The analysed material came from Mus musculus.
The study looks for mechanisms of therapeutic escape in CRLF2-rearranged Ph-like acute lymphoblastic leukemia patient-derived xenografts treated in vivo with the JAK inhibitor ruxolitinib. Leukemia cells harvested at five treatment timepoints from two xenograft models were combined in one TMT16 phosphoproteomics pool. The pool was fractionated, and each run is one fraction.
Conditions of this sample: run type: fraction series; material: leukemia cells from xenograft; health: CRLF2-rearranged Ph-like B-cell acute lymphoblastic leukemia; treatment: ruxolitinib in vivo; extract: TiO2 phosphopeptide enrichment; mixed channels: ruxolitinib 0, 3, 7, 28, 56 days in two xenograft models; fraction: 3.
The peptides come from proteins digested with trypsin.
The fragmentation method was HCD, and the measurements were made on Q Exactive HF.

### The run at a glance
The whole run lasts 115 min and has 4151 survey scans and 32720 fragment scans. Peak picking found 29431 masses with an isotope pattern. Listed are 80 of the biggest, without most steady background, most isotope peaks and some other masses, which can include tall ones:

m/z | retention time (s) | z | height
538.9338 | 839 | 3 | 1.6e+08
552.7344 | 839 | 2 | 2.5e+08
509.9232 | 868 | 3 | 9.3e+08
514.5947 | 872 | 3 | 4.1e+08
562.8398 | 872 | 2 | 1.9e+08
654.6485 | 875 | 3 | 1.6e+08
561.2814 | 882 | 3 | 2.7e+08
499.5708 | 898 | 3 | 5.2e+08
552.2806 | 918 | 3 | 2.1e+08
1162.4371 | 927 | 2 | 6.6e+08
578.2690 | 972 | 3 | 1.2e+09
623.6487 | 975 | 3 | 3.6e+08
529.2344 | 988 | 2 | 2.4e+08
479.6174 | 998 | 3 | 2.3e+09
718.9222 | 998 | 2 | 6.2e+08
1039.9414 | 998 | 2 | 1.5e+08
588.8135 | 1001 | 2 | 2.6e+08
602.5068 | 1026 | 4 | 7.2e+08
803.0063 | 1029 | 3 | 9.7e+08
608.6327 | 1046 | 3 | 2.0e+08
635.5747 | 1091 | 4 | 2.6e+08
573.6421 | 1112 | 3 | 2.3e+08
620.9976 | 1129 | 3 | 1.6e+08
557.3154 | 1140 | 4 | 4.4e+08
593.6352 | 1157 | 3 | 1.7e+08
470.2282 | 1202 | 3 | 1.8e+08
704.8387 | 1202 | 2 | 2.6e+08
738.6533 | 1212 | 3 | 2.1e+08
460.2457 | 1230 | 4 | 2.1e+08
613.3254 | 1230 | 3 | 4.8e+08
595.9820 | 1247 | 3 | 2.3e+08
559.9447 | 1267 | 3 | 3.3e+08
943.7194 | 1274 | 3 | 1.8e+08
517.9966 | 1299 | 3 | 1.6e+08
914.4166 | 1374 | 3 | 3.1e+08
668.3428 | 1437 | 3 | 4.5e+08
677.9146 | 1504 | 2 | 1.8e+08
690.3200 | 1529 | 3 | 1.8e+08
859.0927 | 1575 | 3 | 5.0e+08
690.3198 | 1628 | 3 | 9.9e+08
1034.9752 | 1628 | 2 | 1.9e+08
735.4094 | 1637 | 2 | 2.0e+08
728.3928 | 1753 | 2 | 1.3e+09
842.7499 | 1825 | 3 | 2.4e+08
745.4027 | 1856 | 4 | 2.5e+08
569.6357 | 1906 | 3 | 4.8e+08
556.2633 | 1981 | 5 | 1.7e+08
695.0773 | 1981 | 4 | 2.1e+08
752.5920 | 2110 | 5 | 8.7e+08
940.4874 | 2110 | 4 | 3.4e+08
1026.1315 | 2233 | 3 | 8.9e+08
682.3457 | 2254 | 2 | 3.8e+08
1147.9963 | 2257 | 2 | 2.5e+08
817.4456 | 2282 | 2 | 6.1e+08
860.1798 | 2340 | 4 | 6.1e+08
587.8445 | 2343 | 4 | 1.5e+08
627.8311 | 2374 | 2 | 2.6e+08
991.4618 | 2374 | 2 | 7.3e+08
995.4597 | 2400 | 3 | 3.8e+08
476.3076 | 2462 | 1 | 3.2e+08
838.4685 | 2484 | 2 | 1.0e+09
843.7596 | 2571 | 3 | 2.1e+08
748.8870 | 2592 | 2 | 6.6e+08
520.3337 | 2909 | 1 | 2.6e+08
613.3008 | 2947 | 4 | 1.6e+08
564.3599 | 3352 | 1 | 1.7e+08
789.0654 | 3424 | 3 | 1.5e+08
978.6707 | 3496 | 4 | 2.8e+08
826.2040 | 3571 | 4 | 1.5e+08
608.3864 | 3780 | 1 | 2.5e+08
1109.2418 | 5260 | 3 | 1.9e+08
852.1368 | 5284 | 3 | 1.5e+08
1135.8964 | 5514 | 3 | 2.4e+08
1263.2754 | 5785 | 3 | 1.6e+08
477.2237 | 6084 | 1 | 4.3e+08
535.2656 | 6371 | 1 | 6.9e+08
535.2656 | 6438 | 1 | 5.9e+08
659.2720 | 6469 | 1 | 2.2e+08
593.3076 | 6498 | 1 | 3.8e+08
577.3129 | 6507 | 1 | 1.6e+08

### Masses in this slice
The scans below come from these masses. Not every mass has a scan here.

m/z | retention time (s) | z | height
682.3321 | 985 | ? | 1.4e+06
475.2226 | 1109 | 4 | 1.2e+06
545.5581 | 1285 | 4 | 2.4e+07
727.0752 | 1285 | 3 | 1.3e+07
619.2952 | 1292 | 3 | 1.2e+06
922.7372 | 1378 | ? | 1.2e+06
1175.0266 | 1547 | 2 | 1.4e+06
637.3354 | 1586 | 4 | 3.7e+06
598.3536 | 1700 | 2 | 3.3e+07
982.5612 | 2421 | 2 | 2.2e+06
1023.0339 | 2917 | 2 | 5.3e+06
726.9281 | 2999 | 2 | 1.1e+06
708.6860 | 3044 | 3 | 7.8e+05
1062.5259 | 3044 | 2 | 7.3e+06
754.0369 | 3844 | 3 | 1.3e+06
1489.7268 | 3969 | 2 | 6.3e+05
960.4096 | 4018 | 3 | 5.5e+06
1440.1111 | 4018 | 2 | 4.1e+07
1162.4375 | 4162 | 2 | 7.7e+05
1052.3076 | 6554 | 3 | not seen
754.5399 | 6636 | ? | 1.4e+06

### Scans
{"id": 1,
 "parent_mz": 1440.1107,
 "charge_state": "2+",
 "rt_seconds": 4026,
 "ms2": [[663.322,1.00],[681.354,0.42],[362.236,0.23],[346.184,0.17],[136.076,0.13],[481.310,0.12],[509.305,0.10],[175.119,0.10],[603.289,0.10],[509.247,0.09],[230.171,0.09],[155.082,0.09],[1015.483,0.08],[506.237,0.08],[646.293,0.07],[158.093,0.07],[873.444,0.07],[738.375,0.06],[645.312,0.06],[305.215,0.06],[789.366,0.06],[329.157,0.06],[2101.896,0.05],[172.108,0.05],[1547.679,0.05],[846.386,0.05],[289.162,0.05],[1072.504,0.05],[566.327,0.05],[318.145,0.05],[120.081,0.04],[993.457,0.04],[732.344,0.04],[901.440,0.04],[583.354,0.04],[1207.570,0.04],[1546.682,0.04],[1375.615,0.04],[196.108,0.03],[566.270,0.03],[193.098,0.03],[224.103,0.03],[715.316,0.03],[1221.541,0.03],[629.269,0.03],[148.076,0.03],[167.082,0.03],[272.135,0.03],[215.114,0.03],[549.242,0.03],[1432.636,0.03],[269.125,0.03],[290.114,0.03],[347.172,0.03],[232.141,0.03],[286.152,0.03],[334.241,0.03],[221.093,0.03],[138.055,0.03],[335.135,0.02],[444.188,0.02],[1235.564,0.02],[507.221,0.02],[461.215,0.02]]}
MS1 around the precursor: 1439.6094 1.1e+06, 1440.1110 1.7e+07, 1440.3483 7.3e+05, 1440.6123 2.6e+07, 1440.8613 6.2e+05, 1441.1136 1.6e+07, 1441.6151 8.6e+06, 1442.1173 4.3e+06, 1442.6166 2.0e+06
Labelled peaks: 175.119: y1, 232.141: y2, 289.162: y3, 346.184: y4, 509.247: y5, 566.270: y6, 663.322: y7, 362.236: b1, 509.305: b2, 566.327: b3, 681.354: b4, 738.375: b5, 901.440: b6, 1015.483: b7, 1072.504: b8, 1235.564: b9, 158.093: y1-NH3, 215.114: y2-NH3, 272.135: y3-NH3, 329.157: y4-NH3, 549.242: y6-NH3, 646.293: y7-NH3, 732.344: y8-H3PO4, 789.366: y9-H3PO4, 846.386: y10-H3PO4, 993.457: y11-H3PO4, 1221.541: y14-H3PO4, 1375.615: y16-H3PO4, 1432.636: y17-H3PO4, 1546.682: y19-H3PO4, 334.241: a1, 481.310: a2, 873.444: a6, 1207.570: a9, 155.082: GP internal, 193.098: GY-CO internal, 221.093: GY internal, 269.125: GGGP internal, 318.145: PGY internal, 335.135: GYN internal, 120.081: imm F, 136.076: imm Y, 305.215: cleaved tag, 1547.679: y19-H3PO4 13C
Leading candidate: [TMTpro]-GFGDGYNGYGGGPGGGNFGGS[Phospho]PGYGGGR
P(correct): 0.99

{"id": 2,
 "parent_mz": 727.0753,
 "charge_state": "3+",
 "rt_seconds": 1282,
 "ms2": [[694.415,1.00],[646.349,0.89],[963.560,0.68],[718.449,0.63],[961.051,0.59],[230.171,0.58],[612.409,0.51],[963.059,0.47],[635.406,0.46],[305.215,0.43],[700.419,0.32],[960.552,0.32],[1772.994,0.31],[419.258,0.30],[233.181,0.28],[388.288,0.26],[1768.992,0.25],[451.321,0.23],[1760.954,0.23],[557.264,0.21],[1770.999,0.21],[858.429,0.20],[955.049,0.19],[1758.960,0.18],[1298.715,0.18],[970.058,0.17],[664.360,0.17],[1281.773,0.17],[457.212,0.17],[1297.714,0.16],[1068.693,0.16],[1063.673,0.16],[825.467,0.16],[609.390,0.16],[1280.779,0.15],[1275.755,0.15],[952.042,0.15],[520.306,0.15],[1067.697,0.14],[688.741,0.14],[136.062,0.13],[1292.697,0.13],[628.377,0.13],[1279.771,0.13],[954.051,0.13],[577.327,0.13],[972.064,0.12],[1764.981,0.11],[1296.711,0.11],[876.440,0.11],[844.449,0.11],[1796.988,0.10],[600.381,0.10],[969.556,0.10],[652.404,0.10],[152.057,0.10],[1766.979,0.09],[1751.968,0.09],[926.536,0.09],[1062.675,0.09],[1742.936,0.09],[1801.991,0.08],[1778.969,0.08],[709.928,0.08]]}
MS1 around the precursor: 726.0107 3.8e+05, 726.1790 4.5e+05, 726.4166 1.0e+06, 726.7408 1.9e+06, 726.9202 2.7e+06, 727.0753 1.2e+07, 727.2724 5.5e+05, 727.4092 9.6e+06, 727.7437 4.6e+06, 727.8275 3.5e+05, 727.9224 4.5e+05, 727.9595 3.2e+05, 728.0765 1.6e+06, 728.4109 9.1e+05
Labelled peaks: 451.321: y1, 635.406: y3, 612.409: y5 2+, 718.449: y7 2+, 1760.954: y10, 419.258: b1, 520.306: b2, 577.327: b3, 1742.936: y10-H2O, 646.349: b4-H3PO4, 858.429: b6-H3PO4, 694.415: prec-H3PO4 3+, 305.215: cleaved tag
Leading candidate: [TMTpro]-NTGS[Phospho]PDRK[TMTpro]PSK[TMTpro]
P(correct): 0.99

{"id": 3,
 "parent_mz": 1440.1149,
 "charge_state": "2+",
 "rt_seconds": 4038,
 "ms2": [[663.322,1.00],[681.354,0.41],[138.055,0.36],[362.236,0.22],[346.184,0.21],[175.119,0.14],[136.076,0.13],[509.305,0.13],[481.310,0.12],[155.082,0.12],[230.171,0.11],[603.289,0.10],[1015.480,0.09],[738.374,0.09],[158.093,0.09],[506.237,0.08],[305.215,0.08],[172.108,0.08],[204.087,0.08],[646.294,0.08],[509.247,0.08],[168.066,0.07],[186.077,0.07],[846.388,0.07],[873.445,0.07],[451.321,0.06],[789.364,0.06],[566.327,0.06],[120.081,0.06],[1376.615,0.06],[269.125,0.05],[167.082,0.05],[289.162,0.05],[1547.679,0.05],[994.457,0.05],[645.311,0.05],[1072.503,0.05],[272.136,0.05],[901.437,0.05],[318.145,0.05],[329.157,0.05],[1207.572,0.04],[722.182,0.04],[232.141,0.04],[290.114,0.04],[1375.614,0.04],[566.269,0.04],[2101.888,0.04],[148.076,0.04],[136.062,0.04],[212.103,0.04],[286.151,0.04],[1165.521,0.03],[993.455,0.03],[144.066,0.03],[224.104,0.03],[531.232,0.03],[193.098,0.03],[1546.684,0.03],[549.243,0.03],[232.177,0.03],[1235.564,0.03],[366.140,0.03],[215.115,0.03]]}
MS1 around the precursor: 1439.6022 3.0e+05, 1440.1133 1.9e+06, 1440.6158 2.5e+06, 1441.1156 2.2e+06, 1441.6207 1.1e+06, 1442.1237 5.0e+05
Same precursor as scan 1 and at about the same time. Shared peaks include that scan's b9, y1, y2, y3, y4, y5, y6 and y7.
Labelled peaks: 175.119: y1, 232.141: y2, 289.162: y3, 346.184: y4, 509.247: y5, 566.269: y6, 663.322: y7, 362.236: b1, 509.305: b2, 566.327: b3, 681.354: b4, 738.374: b5, 901.437: b6, 1015.480: b7, 1072.503: b8, 1235.564: b9, 158.093: y1-NH3, 215.115: y2-NH3, 272.136: y3-NH3, 329.157: y4-NH3, 549.243: y6-NH3, 646.294: y7-NH3, 789.364: y9-H3PO4, 846.388: y10-H3PO4, 993.455: y11-H3PO4, 1375.614: y16-H3PO4, 1546.684: y19-H3PO4, 481.310: a2, 873.445: a6, 1207.572: a9, 155.082: GP internal, 212.103: GGP internal, 269.125: GGGP internal, 318.145: PGY internal, 120.081: imm F, 136.076: imm Y, 305.215: cleaved tag, 1376.615: y16-H3PO4 13C, 1547.679: y19-H3PO4 13C
Leading candidate: [TMTpro]-GFGDGYNGYGGGPGGGNFGGS[Phospho]PGYGGGR
P(correct): 0.99

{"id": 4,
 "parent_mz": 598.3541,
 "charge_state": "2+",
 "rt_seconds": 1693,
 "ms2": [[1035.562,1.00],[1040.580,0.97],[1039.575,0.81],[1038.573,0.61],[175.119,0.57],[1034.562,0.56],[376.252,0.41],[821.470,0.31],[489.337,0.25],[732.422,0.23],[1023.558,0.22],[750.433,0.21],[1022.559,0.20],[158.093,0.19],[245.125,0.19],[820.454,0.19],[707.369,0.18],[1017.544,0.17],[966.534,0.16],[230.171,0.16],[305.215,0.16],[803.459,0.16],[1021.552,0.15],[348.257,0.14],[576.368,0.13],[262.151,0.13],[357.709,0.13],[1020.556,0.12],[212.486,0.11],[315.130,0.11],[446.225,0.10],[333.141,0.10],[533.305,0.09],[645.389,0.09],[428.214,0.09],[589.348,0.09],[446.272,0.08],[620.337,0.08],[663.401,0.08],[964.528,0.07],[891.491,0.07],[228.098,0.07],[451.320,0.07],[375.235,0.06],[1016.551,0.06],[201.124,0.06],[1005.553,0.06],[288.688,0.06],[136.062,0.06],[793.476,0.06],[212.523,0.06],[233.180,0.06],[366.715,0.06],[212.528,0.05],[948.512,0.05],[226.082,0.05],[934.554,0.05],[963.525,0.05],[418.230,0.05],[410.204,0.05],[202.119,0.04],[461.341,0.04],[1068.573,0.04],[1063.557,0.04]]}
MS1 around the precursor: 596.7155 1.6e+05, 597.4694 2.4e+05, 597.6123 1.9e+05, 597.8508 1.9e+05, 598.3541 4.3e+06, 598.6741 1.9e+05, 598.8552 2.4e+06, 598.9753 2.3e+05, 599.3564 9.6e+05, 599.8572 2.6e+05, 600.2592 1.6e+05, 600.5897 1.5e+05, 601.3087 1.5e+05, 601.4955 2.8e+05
Labelled peaks: 175.119: y1, 262.151: y2, 375.235: y3, 446.272: y4, 533.305: y5, 620.337: y6, 707.369: y7, 820.454: y8, 376.252: b1, 489.337: b2, 576.368: b3, 663.401: b4, 750.433: b5, 821.470: b6, 934.554: b7, 158.093: y1-NH3, 245.125: y2-NH3, 645.389: b4-H2O, 732.422: b5-H2O, 803.459: b6-H2O, 348.257: a1, 461.341: a2, 793.476: a6, 589.348: prec-H2O 2+, 333.141: SSSA internal, 305.215: cleaved tag
Leading candidate: [TMTpro]-AISSSAISR
P(correct): 0.99

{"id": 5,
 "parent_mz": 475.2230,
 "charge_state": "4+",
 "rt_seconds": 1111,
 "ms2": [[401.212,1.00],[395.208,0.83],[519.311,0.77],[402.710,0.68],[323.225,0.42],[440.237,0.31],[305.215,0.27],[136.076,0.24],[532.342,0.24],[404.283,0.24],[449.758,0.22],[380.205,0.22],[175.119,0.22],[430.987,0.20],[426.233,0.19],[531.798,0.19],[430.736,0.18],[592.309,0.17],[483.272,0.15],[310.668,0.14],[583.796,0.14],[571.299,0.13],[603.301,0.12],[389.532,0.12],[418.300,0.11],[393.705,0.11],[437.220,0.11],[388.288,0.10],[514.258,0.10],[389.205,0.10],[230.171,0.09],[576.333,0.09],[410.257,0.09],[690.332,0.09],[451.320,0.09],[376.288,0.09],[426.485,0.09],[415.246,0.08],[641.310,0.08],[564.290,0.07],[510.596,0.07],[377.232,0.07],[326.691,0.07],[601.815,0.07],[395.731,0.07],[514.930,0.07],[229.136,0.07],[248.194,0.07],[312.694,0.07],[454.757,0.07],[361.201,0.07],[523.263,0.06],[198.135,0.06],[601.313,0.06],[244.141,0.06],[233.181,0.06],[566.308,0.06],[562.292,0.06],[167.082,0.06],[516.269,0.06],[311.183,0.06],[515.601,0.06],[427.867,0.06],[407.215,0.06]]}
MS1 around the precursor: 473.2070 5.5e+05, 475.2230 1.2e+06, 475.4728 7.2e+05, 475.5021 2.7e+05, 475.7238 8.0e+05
Labelled peaks: 175.119: y1, 404.283: b1, 519.311: b2, 576.333: b3, 415.246: b5 2+, 244.141: y2-H3PO4, 229.136: y4-H3PO4 2+, 310.668: y5-H3PO4 2+, 402.710: y7-H3PO4 2+, 449.758: b6-H3PO4 2+, 376.288: a1, 311.183: GPR internal, 136.076: imm Y, 305.215: cleaved tag
Leading candidate: [TMTpro]-VDGPRS[Phospho]PSYGRS[Phospho]R
P(correct): 0.95

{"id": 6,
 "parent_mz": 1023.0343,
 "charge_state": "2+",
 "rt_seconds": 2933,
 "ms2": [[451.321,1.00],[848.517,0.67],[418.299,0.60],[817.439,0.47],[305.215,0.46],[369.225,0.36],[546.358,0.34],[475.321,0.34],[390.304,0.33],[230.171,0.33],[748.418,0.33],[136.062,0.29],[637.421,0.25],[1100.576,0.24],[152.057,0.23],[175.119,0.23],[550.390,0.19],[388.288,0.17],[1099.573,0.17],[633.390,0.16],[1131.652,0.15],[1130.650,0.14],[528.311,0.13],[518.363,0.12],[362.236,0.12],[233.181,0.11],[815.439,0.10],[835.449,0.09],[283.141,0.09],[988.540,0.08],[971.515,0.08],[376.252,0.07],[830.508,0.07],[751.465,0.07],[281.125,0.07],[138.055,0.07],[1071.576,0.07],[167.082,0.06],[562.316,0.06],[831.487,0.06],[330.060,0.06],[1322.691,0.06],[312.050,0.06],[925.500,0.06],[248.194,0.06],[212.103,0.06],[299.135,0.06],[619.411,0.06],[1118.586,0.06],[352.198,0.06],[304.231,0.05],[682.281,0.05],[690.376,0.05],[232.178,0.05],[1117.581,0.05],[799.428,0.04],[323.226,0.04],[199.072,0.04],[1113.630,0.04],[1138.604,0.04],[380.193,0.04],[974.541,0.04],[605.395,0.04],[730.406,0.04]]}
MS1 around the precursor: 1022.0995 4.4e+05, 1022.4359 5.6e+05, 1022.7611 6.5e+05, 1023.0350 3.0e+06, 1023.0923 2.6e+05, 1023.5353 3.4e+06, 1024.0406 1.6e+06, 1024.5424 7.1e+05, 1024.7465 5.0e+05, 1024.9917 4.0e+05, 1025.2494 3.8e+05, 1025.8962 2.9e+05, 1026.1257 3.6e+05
Labelled peaks: 451.321: y1, 550.390: y2, 637.421: y3, 751.465: y4, 848.517: y5, 1130.650: y8, 418.299: b1, 475.321: b2, 546.358: b3, 619.411: y3-H2O, 830.508: y5-H2O, 831.487: y5-NH3, 1113.630: y8-NH3, 730.406: b5-H3PO4, 817.439: b6-H3PO4, 971.515: b8-H3PO4, 1099.573: b9-H3PO4, 390.304: a1, 518.363: a3, 212.103: PN internal, 281.125: PNS-H2O internal, 283.141: PGQ internal, 299.135: PNS internal, 380.193: PGQP internal, 305.215: cleaved tag, 1131.652: y8 13C
Leading candidate: [TMTpro]-LGAS[Phospho]N[Deamidated]SPGQPNSVK[TMTpro]
P(correct): 0.90

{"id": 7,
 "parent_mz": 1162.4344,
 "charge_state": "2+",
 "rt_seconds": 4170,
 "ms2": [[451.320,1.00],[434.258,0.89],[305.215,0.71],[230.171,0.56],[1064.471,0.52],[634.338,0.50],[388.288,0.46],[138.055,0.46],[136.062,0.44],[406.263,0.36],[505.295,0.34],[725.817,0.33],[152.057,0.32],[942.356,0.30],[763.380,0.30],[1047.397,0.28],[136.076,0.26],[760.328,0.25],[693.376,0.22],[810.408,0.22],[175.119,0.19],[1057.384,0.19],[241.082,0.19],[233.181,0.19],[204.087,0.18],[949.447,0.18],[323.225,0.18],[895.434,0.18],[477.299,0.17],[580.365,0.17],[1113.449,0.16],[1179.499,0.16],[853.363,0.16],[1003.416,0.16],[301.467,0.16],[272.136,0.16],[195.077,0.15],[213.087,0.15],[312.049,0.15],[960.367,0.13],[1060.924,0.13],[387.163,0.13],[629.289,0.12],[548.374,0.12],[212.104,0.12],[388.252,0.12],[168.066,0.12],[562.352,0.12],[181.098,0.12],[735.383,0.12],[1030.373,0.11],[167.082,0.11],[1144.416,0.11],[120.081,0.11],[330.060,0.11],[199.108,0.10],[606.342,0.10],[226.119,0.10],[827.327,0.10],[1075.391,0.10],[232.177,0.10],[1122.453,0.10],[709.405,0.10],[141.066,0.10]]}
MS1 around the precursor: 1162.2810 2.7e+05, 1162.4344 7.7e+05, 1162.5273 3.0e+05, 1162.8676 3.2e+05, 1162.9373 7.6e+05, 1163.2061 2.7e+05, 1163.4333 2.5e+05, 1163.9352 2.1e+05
Labelled peaks: none made
Leading candidate: not identified

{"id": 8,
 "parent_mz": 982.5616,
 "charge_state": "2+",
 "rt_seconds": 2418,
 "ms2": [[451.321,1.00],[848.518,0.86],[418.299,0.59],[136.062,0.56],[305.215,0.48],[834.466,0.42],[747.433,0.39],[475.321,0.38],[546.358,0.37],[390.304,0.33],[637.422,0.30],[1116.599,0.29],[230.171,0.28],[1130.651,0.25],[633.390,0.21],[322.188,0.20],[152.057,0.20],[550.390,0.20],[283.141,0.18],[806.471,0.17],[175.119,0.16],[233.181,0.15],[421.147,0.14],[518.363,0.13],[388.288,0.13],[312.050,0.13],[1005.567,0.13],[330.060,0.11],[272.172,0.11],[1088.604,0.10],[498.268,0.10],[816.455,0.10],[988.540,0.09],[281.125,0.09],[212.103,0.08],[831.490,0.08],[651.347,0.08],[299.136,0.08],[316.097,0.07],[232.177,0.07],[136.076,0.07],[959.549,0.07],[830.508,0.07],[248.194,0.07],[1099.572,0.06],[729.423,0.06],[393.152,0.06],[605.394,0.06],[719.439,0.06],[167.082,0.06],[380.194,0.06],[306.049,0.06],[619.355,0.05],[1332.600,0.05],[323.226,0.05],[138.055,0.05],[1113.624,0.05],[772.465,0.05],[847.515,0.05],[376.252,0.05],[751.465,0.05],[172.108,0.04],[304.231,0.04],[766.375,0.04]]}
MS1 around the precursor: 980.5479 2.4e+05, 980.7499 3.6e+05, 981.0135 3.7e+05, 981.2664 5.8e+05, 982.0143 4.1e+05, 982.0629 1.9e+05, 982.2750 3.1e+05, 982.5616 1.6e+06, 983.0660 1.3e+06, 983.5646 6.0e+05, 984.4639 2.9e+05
Compared with scan 6, the neutral mass is about 80.95 Da lighter. Shared peaks include that scan's b2, b3, y1, y2, y3, y4, y5 and y8.
Labelled peaks: 451.321: y1, 550.390: y2, 637.422: y3, 751.465: y4, 848.518: y5, 1130.651: y8, 418.299: b1, 475.321: b2, 546.358: b3, 633.390: b4, 747.433: b5, 834.466: b6, 988.540: b8, 1116.599: b9, 830.508: y5-H2O, 831.490: y5-NH3, 959.549: y6-NH3, 1113.624: y8-NH3, 729.423: b5-H2O, 816.455: b6-H2O, 1099.572: b9-NH3, 390.304: a1, 518.363: a3, 605.394: a4, 719.439: a5, 806.471: a6, 1088.604: a9, 212.103: PN internal, 281.125: NSP-H2O internal, 283.141: PGQ internal, 299.136: NSP internal, 380.194: PGQP internal, 305.215: cleaved tag
Leading candidate: [TMTpro]-LGASNSPGQPNSVK[TMTpro]
P(correct): 0.99

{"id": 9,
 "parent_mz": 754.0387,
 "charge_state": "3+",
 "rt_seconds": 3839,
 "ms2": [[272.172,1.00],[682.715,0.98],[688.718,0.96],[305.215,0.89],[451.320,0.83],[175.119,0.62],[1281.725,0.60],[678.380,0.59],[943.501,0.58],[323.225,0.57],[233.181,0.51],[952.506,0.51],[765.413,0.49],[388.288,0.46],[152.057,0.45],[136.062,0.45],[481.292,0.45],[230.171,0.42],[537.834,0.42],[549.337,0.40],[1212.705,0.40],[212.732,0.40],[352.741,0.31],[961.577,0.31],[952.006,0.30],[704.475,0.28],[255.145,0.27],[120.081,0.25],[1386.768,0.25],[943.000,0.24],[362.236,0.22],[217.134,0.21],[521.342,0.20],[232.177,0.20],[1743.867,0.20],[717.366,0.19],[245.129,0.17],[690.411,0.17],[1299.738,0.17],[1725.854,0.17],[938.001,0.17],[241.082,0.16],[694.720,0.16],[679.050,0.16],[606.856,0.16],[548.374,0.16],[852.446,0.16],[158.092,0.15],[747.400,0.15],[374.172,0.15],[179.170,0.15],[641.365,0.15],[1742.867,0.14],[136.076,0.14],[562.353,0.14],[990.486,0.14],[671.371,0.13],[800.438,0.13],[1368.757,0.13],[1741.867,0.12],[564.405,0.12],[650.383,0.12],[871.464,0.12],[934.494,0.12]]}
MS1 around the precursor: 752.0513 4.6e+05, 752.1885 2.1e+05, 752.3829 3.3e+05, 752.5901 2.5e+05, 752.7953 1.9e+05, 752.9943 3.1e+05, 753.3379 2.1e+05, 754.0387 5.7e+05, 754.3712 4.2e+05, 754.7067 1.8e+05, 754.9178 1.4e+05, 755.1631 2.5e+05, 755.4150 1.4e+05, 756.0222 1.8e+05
Labelled peaks: none made
Leading candidate: unidentified

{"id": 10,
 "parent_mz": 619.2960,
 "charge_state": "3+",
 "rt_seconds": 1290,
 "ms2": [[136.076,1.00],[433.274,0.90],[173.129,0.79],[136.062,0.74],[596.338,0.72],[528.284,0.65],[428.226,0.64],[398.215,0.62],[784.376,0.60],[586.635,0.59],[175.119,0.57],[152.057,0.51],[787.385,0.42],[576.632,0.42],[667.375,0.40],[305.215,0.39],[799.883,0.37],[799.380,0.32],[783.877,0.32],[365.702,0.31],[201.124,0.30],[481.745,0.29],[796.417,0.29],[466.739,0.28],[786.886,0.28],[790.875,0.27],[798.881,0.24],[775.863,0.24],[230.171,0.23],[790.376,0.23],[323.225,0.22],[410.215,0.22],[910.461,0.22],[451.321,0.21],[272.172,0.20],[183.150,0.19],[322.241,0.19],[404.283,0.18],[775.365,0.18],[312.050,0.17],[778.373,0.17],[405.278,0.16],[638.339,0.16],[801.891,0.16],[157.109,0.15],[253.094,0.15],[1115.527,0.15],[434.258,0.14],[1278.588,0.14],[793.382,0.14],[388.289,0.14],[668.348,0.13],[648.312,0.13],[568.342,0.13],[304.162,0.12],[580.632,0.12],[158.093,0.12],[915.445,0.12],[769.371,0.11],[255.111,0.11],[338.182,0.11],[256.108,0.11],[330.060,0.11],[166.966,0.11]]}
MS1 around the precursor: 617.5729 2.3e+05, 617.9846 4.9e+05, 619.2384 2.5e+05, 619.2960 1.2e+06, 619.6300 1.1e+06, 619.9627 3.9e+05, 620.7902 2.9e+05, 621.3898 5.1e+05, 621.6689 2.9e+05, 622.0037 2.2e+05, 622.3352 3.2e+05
Labelled peaks: 175.119: y1, 433.274: b1, 596.338: b2, 667.375: b3, 796.417: b4, 910.461: b5, 157.109: y1-H2O, 158.093: y1-NH3, 428.226: y4-H3PO4, 481.745: y8-H3PO4 2+, 405.278: a1, 568.342: a2, 586.635: prec-H3PO4 3+, 136.076: imm Y, 305.215: cleaved tag
Leading candidate: [TMTpro]-QYAENYTRPSS[Phospho]R
P(correct): 0.70
Next best: [TMTpro]-QYAENYTRPS[Phospho]SR [0.25]
Same sequence; the site is what is uncertain.

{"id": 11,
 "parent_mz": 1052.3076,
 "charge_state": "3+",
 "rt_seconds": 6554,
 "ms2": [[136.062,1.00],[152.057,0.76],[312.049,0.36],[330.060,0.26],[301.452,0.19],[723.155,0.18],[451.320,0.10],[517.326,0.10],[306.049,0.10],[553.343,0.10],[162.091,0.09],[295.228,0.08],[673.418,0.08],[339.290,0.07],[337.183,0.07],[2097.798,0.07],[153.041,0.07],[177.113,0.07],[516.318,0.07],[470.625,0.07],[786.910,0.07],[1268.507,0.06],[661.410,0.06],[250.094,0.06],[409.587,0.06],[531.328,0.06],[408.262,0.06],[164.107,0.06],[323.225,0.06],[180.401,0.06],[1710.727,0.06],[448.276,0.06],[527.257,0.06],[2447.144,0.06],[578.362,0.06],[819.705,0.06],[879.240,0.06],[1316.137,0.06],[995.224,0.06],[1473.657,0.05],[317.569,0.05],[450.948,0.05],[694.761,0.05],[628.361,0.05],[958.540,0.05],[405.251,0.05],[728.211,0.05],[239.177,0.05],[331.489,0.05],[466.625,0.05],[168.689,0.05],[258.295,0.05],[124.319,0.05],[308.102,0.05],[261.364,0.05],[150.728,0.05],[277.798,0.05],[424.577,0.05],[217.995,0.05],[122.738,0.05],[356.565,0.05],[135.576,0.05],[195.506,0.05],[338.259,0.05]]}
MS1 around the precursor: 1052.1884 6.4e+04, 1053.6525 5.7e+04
Labelled peaks: none made
Leading candidate: not identified

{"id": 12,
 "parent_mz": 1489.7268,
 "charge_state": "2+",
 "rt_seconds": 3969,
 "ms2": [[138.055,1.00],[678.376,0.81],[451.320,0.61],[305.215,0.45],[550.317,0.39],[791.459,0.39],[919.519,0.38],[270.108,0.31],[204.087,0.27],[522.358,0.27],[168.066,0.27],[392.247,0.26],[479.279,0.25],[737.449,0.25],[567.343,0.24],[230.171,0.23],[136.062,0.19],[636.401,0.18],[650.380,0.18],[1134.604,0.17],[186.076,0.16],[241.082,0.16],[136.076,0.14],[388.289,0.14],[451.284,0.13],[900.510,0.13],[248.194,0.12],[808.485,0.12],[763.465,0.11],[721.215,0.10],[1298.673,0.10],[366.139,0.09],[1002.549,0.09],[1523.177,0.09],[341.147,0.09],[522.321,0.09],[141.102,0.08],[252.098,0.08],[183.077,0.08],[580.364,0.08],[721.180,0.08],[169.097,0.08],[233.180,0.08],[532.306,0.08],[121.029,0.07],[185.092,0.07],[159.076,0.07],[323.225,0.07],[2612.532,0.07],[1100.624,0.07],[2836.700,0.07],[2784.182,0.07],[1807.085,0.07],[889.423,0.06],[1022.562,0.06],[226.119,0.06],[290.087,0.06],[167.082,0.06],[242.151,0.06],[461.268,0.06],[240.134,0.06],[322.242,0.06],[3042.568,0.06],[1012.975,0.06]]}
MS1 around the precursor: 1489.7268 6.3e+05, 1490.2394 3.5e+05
Labelled peaks: 451.320: y1, 522.358: y2, 636.401: y3, 737.449: y4, 900.510: y5, 1100.624: y7, 392.247: b1, 479.279: b2, 550.317: b3, 678.376: b4, 791.459: b5, 919.519: b6, 1134.604: b8, 461.268: b2-H2O, 532.306: b3-H2O, 1002.549: b7-H2O, 451.284: a2, 522.321: a3, 650.380: a4, 763.465: a5, 159.076: SA internal, 167.082: PS-H2O internal, 185.092: PS internal, 242.151: QL internal, 136.076: imm Y, 305.215: cleaved tag
Leading candidate: [TMTpro]-SSAQLQTNYPSS[Phospho]DNSLYTNAK[TMTpro] with an M+1 precursor
P(correct): 0.45
Next best: [TMTpro]-SSAQLQTNYPS[Phospho]SDNSLYTNAK[TMTpro] with an M+1 precursor [0.40]; [TMTpro]-SSAQLQTNY[Phospho]PSSDNSLYTNAK[TMTpro] with an M+1 precursor [0.10]
Same sequence; the site is what is uncertain.

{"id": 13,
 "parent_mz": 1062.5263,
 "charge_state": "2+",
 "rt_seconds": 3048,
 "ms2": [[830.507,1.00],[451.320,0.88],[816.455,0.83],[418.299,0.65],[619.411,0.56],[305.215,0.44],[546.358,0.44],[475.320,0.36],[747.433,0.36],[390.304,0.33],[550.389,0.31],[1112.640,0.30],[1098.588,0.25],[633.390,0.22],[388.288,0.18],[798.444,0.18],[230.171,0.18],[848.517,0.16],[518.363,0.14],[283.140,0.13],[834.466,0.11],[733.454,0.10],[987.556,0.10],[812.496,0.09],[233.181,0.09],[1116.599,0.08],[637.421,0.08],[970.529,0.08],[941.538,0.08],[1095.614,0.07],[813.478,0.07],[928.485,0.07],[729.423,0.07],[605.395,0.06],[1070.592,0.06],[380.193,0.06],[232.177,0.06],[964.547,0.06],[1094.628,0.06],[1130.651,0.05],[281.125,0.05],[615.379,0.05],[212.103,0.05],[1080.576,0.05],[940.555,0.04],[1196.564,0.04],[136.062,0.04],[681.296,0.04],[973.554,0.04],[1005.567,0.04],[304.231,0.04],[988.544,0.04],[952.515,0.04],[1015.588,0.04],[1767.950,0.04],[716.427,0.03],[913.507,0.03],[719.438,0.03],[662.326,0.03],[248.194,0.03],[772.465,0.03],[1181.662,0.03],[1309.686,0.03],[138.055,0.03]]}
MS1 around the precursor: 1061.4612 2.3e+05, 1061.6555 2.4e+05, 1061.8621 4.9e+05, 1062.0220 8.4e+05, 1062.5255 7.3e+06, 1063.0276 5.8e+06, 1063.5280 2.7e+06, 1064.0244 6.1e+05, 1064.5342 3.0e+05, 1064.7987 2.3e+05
Relative to scan 6, the neutral mass is about 78.98 Da heavier. Recurring here: that scan's b1, b2, b3, y1 and y2.
Labelled peaks: 451.320: y1, 550.389: y2, 928.485: y5, 418.299: b1, 475.320: b2, 546.358: b3, 633.390: b4, 747.433: b5, 1196.564: b9, 619.411: y3-H3PO4, 733.454: y4-H3PO4, 830.507: y5-H3PO4, 1015.588: y7-H3PO4, 1112.640: y8-H3PO4, 615.379: b4-H2O, 729.423: b5-H2O, 816.455: b6-H3PO4, 913.507: b7-H3PO4, 970.529: b8-H3PO4, 1098.588: b9-H3PO4, 1309.686: b11-H3PO4, 390.304: a1, 518.363: a3, 605.395: a4, 719.438: a5, 212.103: PN internal, 283.140: PGQ internal, 380.193: PGQP internal, 305.215: cleaved tag
Leading candidate: [TMTpro]-LGASNS[Phospho]PGQPNS[Phospho]VK[TMTpro]
P(correct): 0.99

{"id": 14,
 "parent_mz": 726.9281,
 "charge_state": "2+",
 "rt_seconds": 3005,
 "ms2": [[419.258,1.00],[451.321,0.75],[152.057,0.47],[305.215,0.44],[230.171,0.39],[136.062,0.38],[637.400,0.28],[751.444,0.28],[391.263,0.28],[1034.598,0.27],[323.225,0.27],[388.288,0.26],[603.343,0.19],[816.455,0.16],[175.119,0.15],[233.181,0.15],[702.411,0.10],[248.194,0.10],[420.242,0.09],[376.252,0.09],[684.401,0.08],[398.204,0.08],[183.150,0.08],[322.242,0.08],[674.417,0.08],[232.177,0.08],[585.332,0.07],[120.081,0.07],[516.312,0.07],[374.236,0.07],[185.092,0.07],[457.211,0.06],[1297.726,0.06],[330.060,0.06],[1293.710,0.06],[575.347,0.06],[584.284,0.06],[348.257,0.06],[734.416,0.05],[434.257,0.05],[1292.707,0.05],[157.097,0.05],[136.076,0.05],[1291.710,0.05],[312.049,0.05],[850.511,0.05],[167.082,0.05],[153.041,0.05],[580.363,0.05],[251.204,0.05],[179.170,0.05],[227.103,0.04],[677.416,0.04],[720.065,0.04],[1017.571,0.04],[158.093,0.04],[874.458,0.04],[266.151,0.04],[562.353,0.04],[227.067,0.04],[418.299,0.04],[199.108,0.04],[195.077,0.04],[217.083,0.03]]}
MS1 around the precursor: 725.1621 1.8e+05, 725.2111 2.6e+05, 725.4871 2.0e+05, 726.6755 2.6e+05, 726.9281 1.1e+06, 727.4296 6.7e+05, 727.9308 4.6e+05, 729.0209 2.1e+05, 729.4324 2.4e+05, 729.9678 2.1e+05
Labelled peaks: 451.321: y1, 637.400: y2, 751.444: y3, 850.511: y4, 1034.598: y6, 419.258: b1, 516.312: b2, 603.343: b3, 702.411: b4, 816.455: b5, 734.416: y3-NH3, 1017.571: y6-NH3, 585.332: b3-H2O, 684.401: b4-H2O, 391.263: a1, 575.347: a3, 674.417: a4, 157.097: PS-CO internal, 167.082: PS-H2O internal, 185.092: PS internal, 398.204: PSVN internal, 584.284: PSVNW internal, 305.215: cleaved tag
Leading candidate: [TMTpro]-NPSVNWK[TMTpro]
P(correct): 0.99

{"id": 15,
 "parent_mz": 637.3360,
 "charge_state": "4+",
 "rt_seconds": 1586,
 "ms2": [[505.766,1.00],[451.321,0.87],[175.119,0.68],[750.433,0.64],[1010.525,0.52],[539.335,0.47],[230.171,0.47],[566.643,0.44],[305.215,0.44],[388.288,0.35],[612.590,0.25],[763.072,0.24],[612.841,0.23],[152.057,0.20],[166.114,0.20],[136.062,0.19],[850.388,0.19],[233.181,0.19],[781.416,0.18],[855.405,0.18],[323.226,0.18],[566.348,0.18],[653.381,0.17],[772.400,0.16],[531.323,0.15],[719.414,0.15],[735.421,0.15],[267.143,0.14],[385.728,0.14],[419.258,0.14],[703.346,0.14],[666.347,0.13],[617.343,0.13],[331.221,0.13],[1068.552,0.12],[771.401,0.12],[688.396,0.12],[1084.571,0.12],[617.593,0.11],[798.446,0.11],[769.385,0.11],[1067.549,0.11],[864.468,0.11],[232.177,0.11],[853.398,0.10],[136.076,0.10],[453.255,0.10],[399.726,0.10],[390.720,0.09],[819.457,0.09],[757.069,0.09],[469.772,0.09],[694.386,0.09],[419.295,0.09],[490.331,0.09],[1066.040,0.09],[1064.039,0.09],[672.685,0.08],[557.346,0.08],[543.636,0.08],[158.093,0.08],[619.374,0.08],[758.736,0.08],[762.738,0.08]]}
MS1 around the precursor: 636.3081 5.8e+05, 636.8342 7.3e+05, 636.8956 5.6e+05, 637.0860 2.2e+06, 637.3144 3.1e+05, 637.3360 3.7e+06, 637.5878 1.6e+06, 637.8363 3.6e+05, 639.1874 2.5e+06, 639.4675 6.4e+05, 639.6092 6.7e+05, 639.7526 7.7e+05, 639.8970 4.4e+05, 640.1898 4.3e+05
Labelled peaks: 451.321: y1, 566.348: y2, 653.381: y3, 750.433: y4, 798.446: b4, 399.726: b4 2+, 1010.525: b6, 505.766: b6 2+, 1067.549: b7, 543.636: b9 3+, 819.457: y5-H3PO4, 719.414: y8-H3PO4 2+, 531.323: b2-NH3, 694.386: b3-NH3, 781.416: b4-NH3, 390.720: b4-H2O 2+, 612.590: prec-H3PO4 4+, 619.374: GK[TMTpro]E internal, 136.076: imm Y, 305.215: cleaved tag, 612.841: prec-H3PO4 4+ 13C, 1068.552: b7 13C
Leading candidate: [TMTpro]-RSYSPDGK[TMTpro]ES[Phospho]PSDK[TMTpro] with an M+1 precursor
P(correct): 0.99

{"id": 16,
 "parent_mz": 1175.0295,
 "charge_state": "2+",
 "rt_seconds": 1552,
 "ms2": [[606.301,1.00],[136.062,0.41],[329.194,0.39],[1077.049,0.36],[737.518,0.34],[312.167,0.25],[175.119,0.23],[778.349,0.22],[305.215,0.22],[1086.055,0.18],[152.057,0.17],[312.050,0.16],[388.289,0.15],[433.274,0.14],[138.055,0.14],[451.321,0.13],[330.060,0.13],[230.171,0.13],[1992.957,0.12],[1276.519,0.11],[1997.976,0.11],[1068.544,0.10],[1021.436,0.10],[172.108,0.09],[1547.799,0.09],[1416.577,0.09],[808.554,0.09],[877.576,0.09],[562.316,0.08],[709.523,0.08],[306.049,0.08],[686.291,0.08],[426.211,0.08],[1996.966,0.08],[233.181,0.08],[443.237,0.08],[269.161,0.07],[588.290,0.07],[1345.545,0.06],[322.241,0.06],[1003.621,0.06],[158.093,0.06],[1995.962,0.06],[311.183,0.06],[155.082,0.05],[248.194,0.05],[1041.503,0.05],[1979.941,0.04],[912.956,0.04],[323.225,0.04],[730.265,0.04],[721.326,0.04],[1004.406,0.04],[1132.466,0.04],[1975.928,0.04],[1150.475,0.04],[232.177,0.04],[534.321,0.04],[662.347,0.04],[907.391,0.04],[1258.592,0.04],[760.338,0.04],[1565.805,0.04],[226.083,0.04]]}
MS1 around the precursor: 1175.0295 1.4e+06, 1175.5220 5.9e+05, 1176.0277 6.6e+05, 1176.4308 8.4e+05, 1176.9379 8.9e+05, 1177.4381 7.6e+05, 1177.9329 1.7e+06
Labelled peaks: 175.119: y1, 329.194: y3, 443.237: y4, 606.301: y5, 721.326: y6, 778.349: y7, 907.391: y8, 1021.436: y9, 1150.475: y10, 737.518: b1, 808.554: b2, 158.093: y1-NH3, 311.183: y3-H2O, 312.167: y3-NH3, 426.211: y4-NH3, 760.338: y7-H2O, 1004.406: y9-NH3, 1132.466: y10-H2O, 1276.519: y12-H3PO4, 877.576: b3-H3PO4, 709.523: a1, 155.082: PG internal, 305.215: cleaved tag
Leading candidate: [TMTpro]-K[TMTpro]AS[Phospho]GS[Phospho]ENEGDYNPGR
P(correct): 0.99

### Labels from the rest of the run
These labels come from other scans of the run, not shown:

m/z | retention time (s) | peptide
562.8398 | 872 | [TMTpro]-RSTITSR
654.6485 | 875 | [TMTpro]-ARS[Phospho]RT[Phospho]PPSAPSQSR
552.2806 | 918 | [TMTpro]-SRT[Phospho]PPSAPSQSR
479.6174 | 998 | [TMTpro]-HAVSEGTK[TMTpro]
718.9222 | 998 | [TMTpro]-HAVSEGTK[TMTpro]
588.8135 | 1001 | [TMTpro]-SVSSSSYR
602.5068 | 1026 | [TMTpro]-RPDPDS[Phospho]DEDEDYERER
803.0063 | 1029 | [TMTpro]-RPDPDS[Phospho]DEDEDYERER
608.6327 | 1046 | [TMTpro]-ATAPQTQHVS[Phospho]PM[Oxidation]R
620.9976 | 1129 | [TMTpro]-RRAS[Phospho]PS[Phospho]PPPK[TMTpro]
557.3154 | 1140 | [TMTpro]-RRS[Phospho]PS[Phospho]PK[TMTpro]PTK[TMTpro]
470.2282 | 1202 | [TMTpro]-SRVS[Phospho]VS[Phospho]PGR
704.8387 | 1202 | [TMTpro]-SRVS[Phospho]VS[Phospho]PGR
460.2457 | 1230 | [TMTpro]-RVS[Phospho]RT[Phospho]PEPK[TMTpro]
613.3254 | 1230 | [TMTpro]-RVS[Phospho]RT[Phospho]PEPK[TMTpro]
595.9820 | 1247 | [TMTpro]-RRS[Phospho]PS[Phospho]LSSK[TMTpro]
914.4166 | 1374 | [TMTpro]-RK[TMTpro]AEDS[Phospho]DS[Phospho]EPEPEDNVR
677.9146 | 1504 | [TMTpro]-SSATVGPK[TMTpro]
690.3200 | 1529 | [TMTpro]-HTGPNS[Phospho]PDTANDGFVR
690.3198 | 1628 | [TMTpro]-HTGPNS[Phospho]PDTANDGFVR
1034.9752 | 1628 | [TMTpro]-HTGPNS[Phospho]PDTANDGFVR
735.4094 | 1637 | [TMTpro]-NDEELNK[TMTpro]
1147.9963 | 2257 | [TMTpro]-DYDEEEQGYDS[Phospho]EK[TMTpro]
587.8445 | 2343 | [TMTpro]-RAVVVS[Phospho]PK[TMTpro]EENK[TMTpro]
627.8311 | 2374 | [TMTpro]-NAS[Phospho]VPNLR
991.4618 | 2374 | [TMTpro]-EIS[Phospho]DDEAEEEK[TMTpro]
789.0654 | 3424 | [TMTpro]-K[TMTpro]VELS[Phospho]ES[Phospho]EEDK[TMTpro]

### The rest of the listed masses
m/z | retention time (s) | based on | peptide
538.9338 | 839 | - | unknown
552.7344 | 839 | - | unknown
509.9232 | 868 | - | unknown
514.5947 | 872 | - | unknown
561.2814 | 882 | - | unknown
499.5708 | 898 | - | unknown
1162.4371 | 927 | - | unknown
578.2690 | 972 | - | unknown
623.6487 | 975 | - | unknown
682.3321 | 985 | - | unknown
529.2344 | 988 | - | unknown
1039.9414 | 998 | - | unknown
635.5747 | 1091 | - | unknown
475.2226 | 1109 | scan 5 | [TMTpro]-VDGPRS[Phospho]PSYGRS[Phospho]R
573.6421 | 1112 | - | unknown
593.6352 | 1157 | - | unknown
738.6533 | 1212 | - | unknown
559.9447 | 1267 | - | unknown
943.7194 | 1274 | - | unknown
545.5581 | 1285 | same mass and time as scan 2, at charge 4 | [TMTpro]-NTGS[Phospho]PDRK[TMTpro]PSK[TMTpro]
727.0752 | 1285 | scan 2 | [TMTpro]-NTGS[Phospho]PDRK[TMTpro]PSK[TMTpro]
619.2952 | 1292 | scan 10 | [TMTpro]-QYAENYTRPSS[Phospho]R (site uncertain)
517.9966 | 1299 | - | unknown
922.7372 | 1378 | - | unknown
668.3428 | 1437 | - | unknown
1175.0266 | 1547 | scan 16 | [TMTpro]-K[TMTpro]AS[Phospho]GS[Phospho]ENEGDYNPGR
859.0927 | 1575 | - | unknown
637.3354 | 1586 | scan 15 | [TMTpro]-RSYSPDGK[TMTpro]ES[Phospho]PSDK[TMTpro] with an M+1 precursor
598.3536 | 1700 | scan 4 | [TMTpro]-AISSSAISR
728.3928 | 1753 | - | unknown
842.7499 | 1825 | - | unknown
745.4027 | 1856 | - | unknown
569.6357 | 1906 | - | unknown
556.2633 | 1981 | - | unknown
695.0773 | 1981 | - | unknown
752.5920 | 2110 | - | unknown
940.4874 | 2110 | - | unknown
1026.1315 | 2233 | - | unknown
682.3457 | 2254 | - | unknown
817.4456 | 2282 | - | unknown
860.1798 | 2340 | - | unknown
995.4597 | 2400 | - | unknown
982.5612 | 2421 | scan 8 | [TMTpro]-LGASNSPGQPNSVK[TMTpro]
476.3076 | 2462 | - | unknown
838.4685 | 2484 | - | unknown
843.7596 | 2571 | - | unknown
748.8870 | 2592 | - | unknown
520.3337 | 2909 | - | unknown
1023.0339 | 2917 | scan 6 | [TMTpro]-LGAS[Phospho]N[Deamidated]SPGQPNSVK[TMTpro]
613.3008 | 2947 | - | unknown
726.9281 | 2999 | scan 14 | [TMTpro]-NPSVNWK[TMTpro]
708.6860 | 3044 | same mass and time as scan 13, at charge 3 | [TMTpro]-LGASNS[Phospho]PGQPNS[Phospho]VK[TMTpro]
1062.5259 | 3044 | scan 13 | [TMTpro]-LGASNS[Phospho]PGQPNS[Phospho]VK[TMTpro]
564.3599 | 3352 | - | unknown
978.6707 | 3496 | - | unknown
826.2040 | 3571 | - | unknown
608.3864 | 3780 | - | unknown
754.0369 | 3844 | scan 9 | unknown
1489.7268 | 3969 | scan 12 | [TMTpro]-SSAQLQTNYPSS[Phospho]DNSLYTNAK[TMTpro] with an M+1 precursor (site uncertain)
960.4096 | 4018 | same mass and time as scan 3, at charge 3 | [TMTpro]-GFGDGYNGYGGGPGGGNFGGS[Phospho]PGYGGGR
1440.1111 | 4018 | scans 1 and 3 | [TMTpro]-GFGDGYNGYGGGPGGGNFGGS[Phospho]PGYGGGR
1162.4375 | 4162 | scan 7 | unknown
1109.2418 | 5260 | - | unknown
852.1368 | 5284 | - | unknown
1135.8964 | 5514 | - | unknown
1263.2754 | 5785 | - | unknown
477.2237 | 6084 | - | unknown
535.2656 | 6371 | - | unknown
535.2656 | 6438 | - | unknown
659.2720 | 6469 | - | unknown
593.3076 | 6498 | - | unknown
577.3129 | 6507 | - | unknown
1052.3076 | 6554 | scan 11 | unknown
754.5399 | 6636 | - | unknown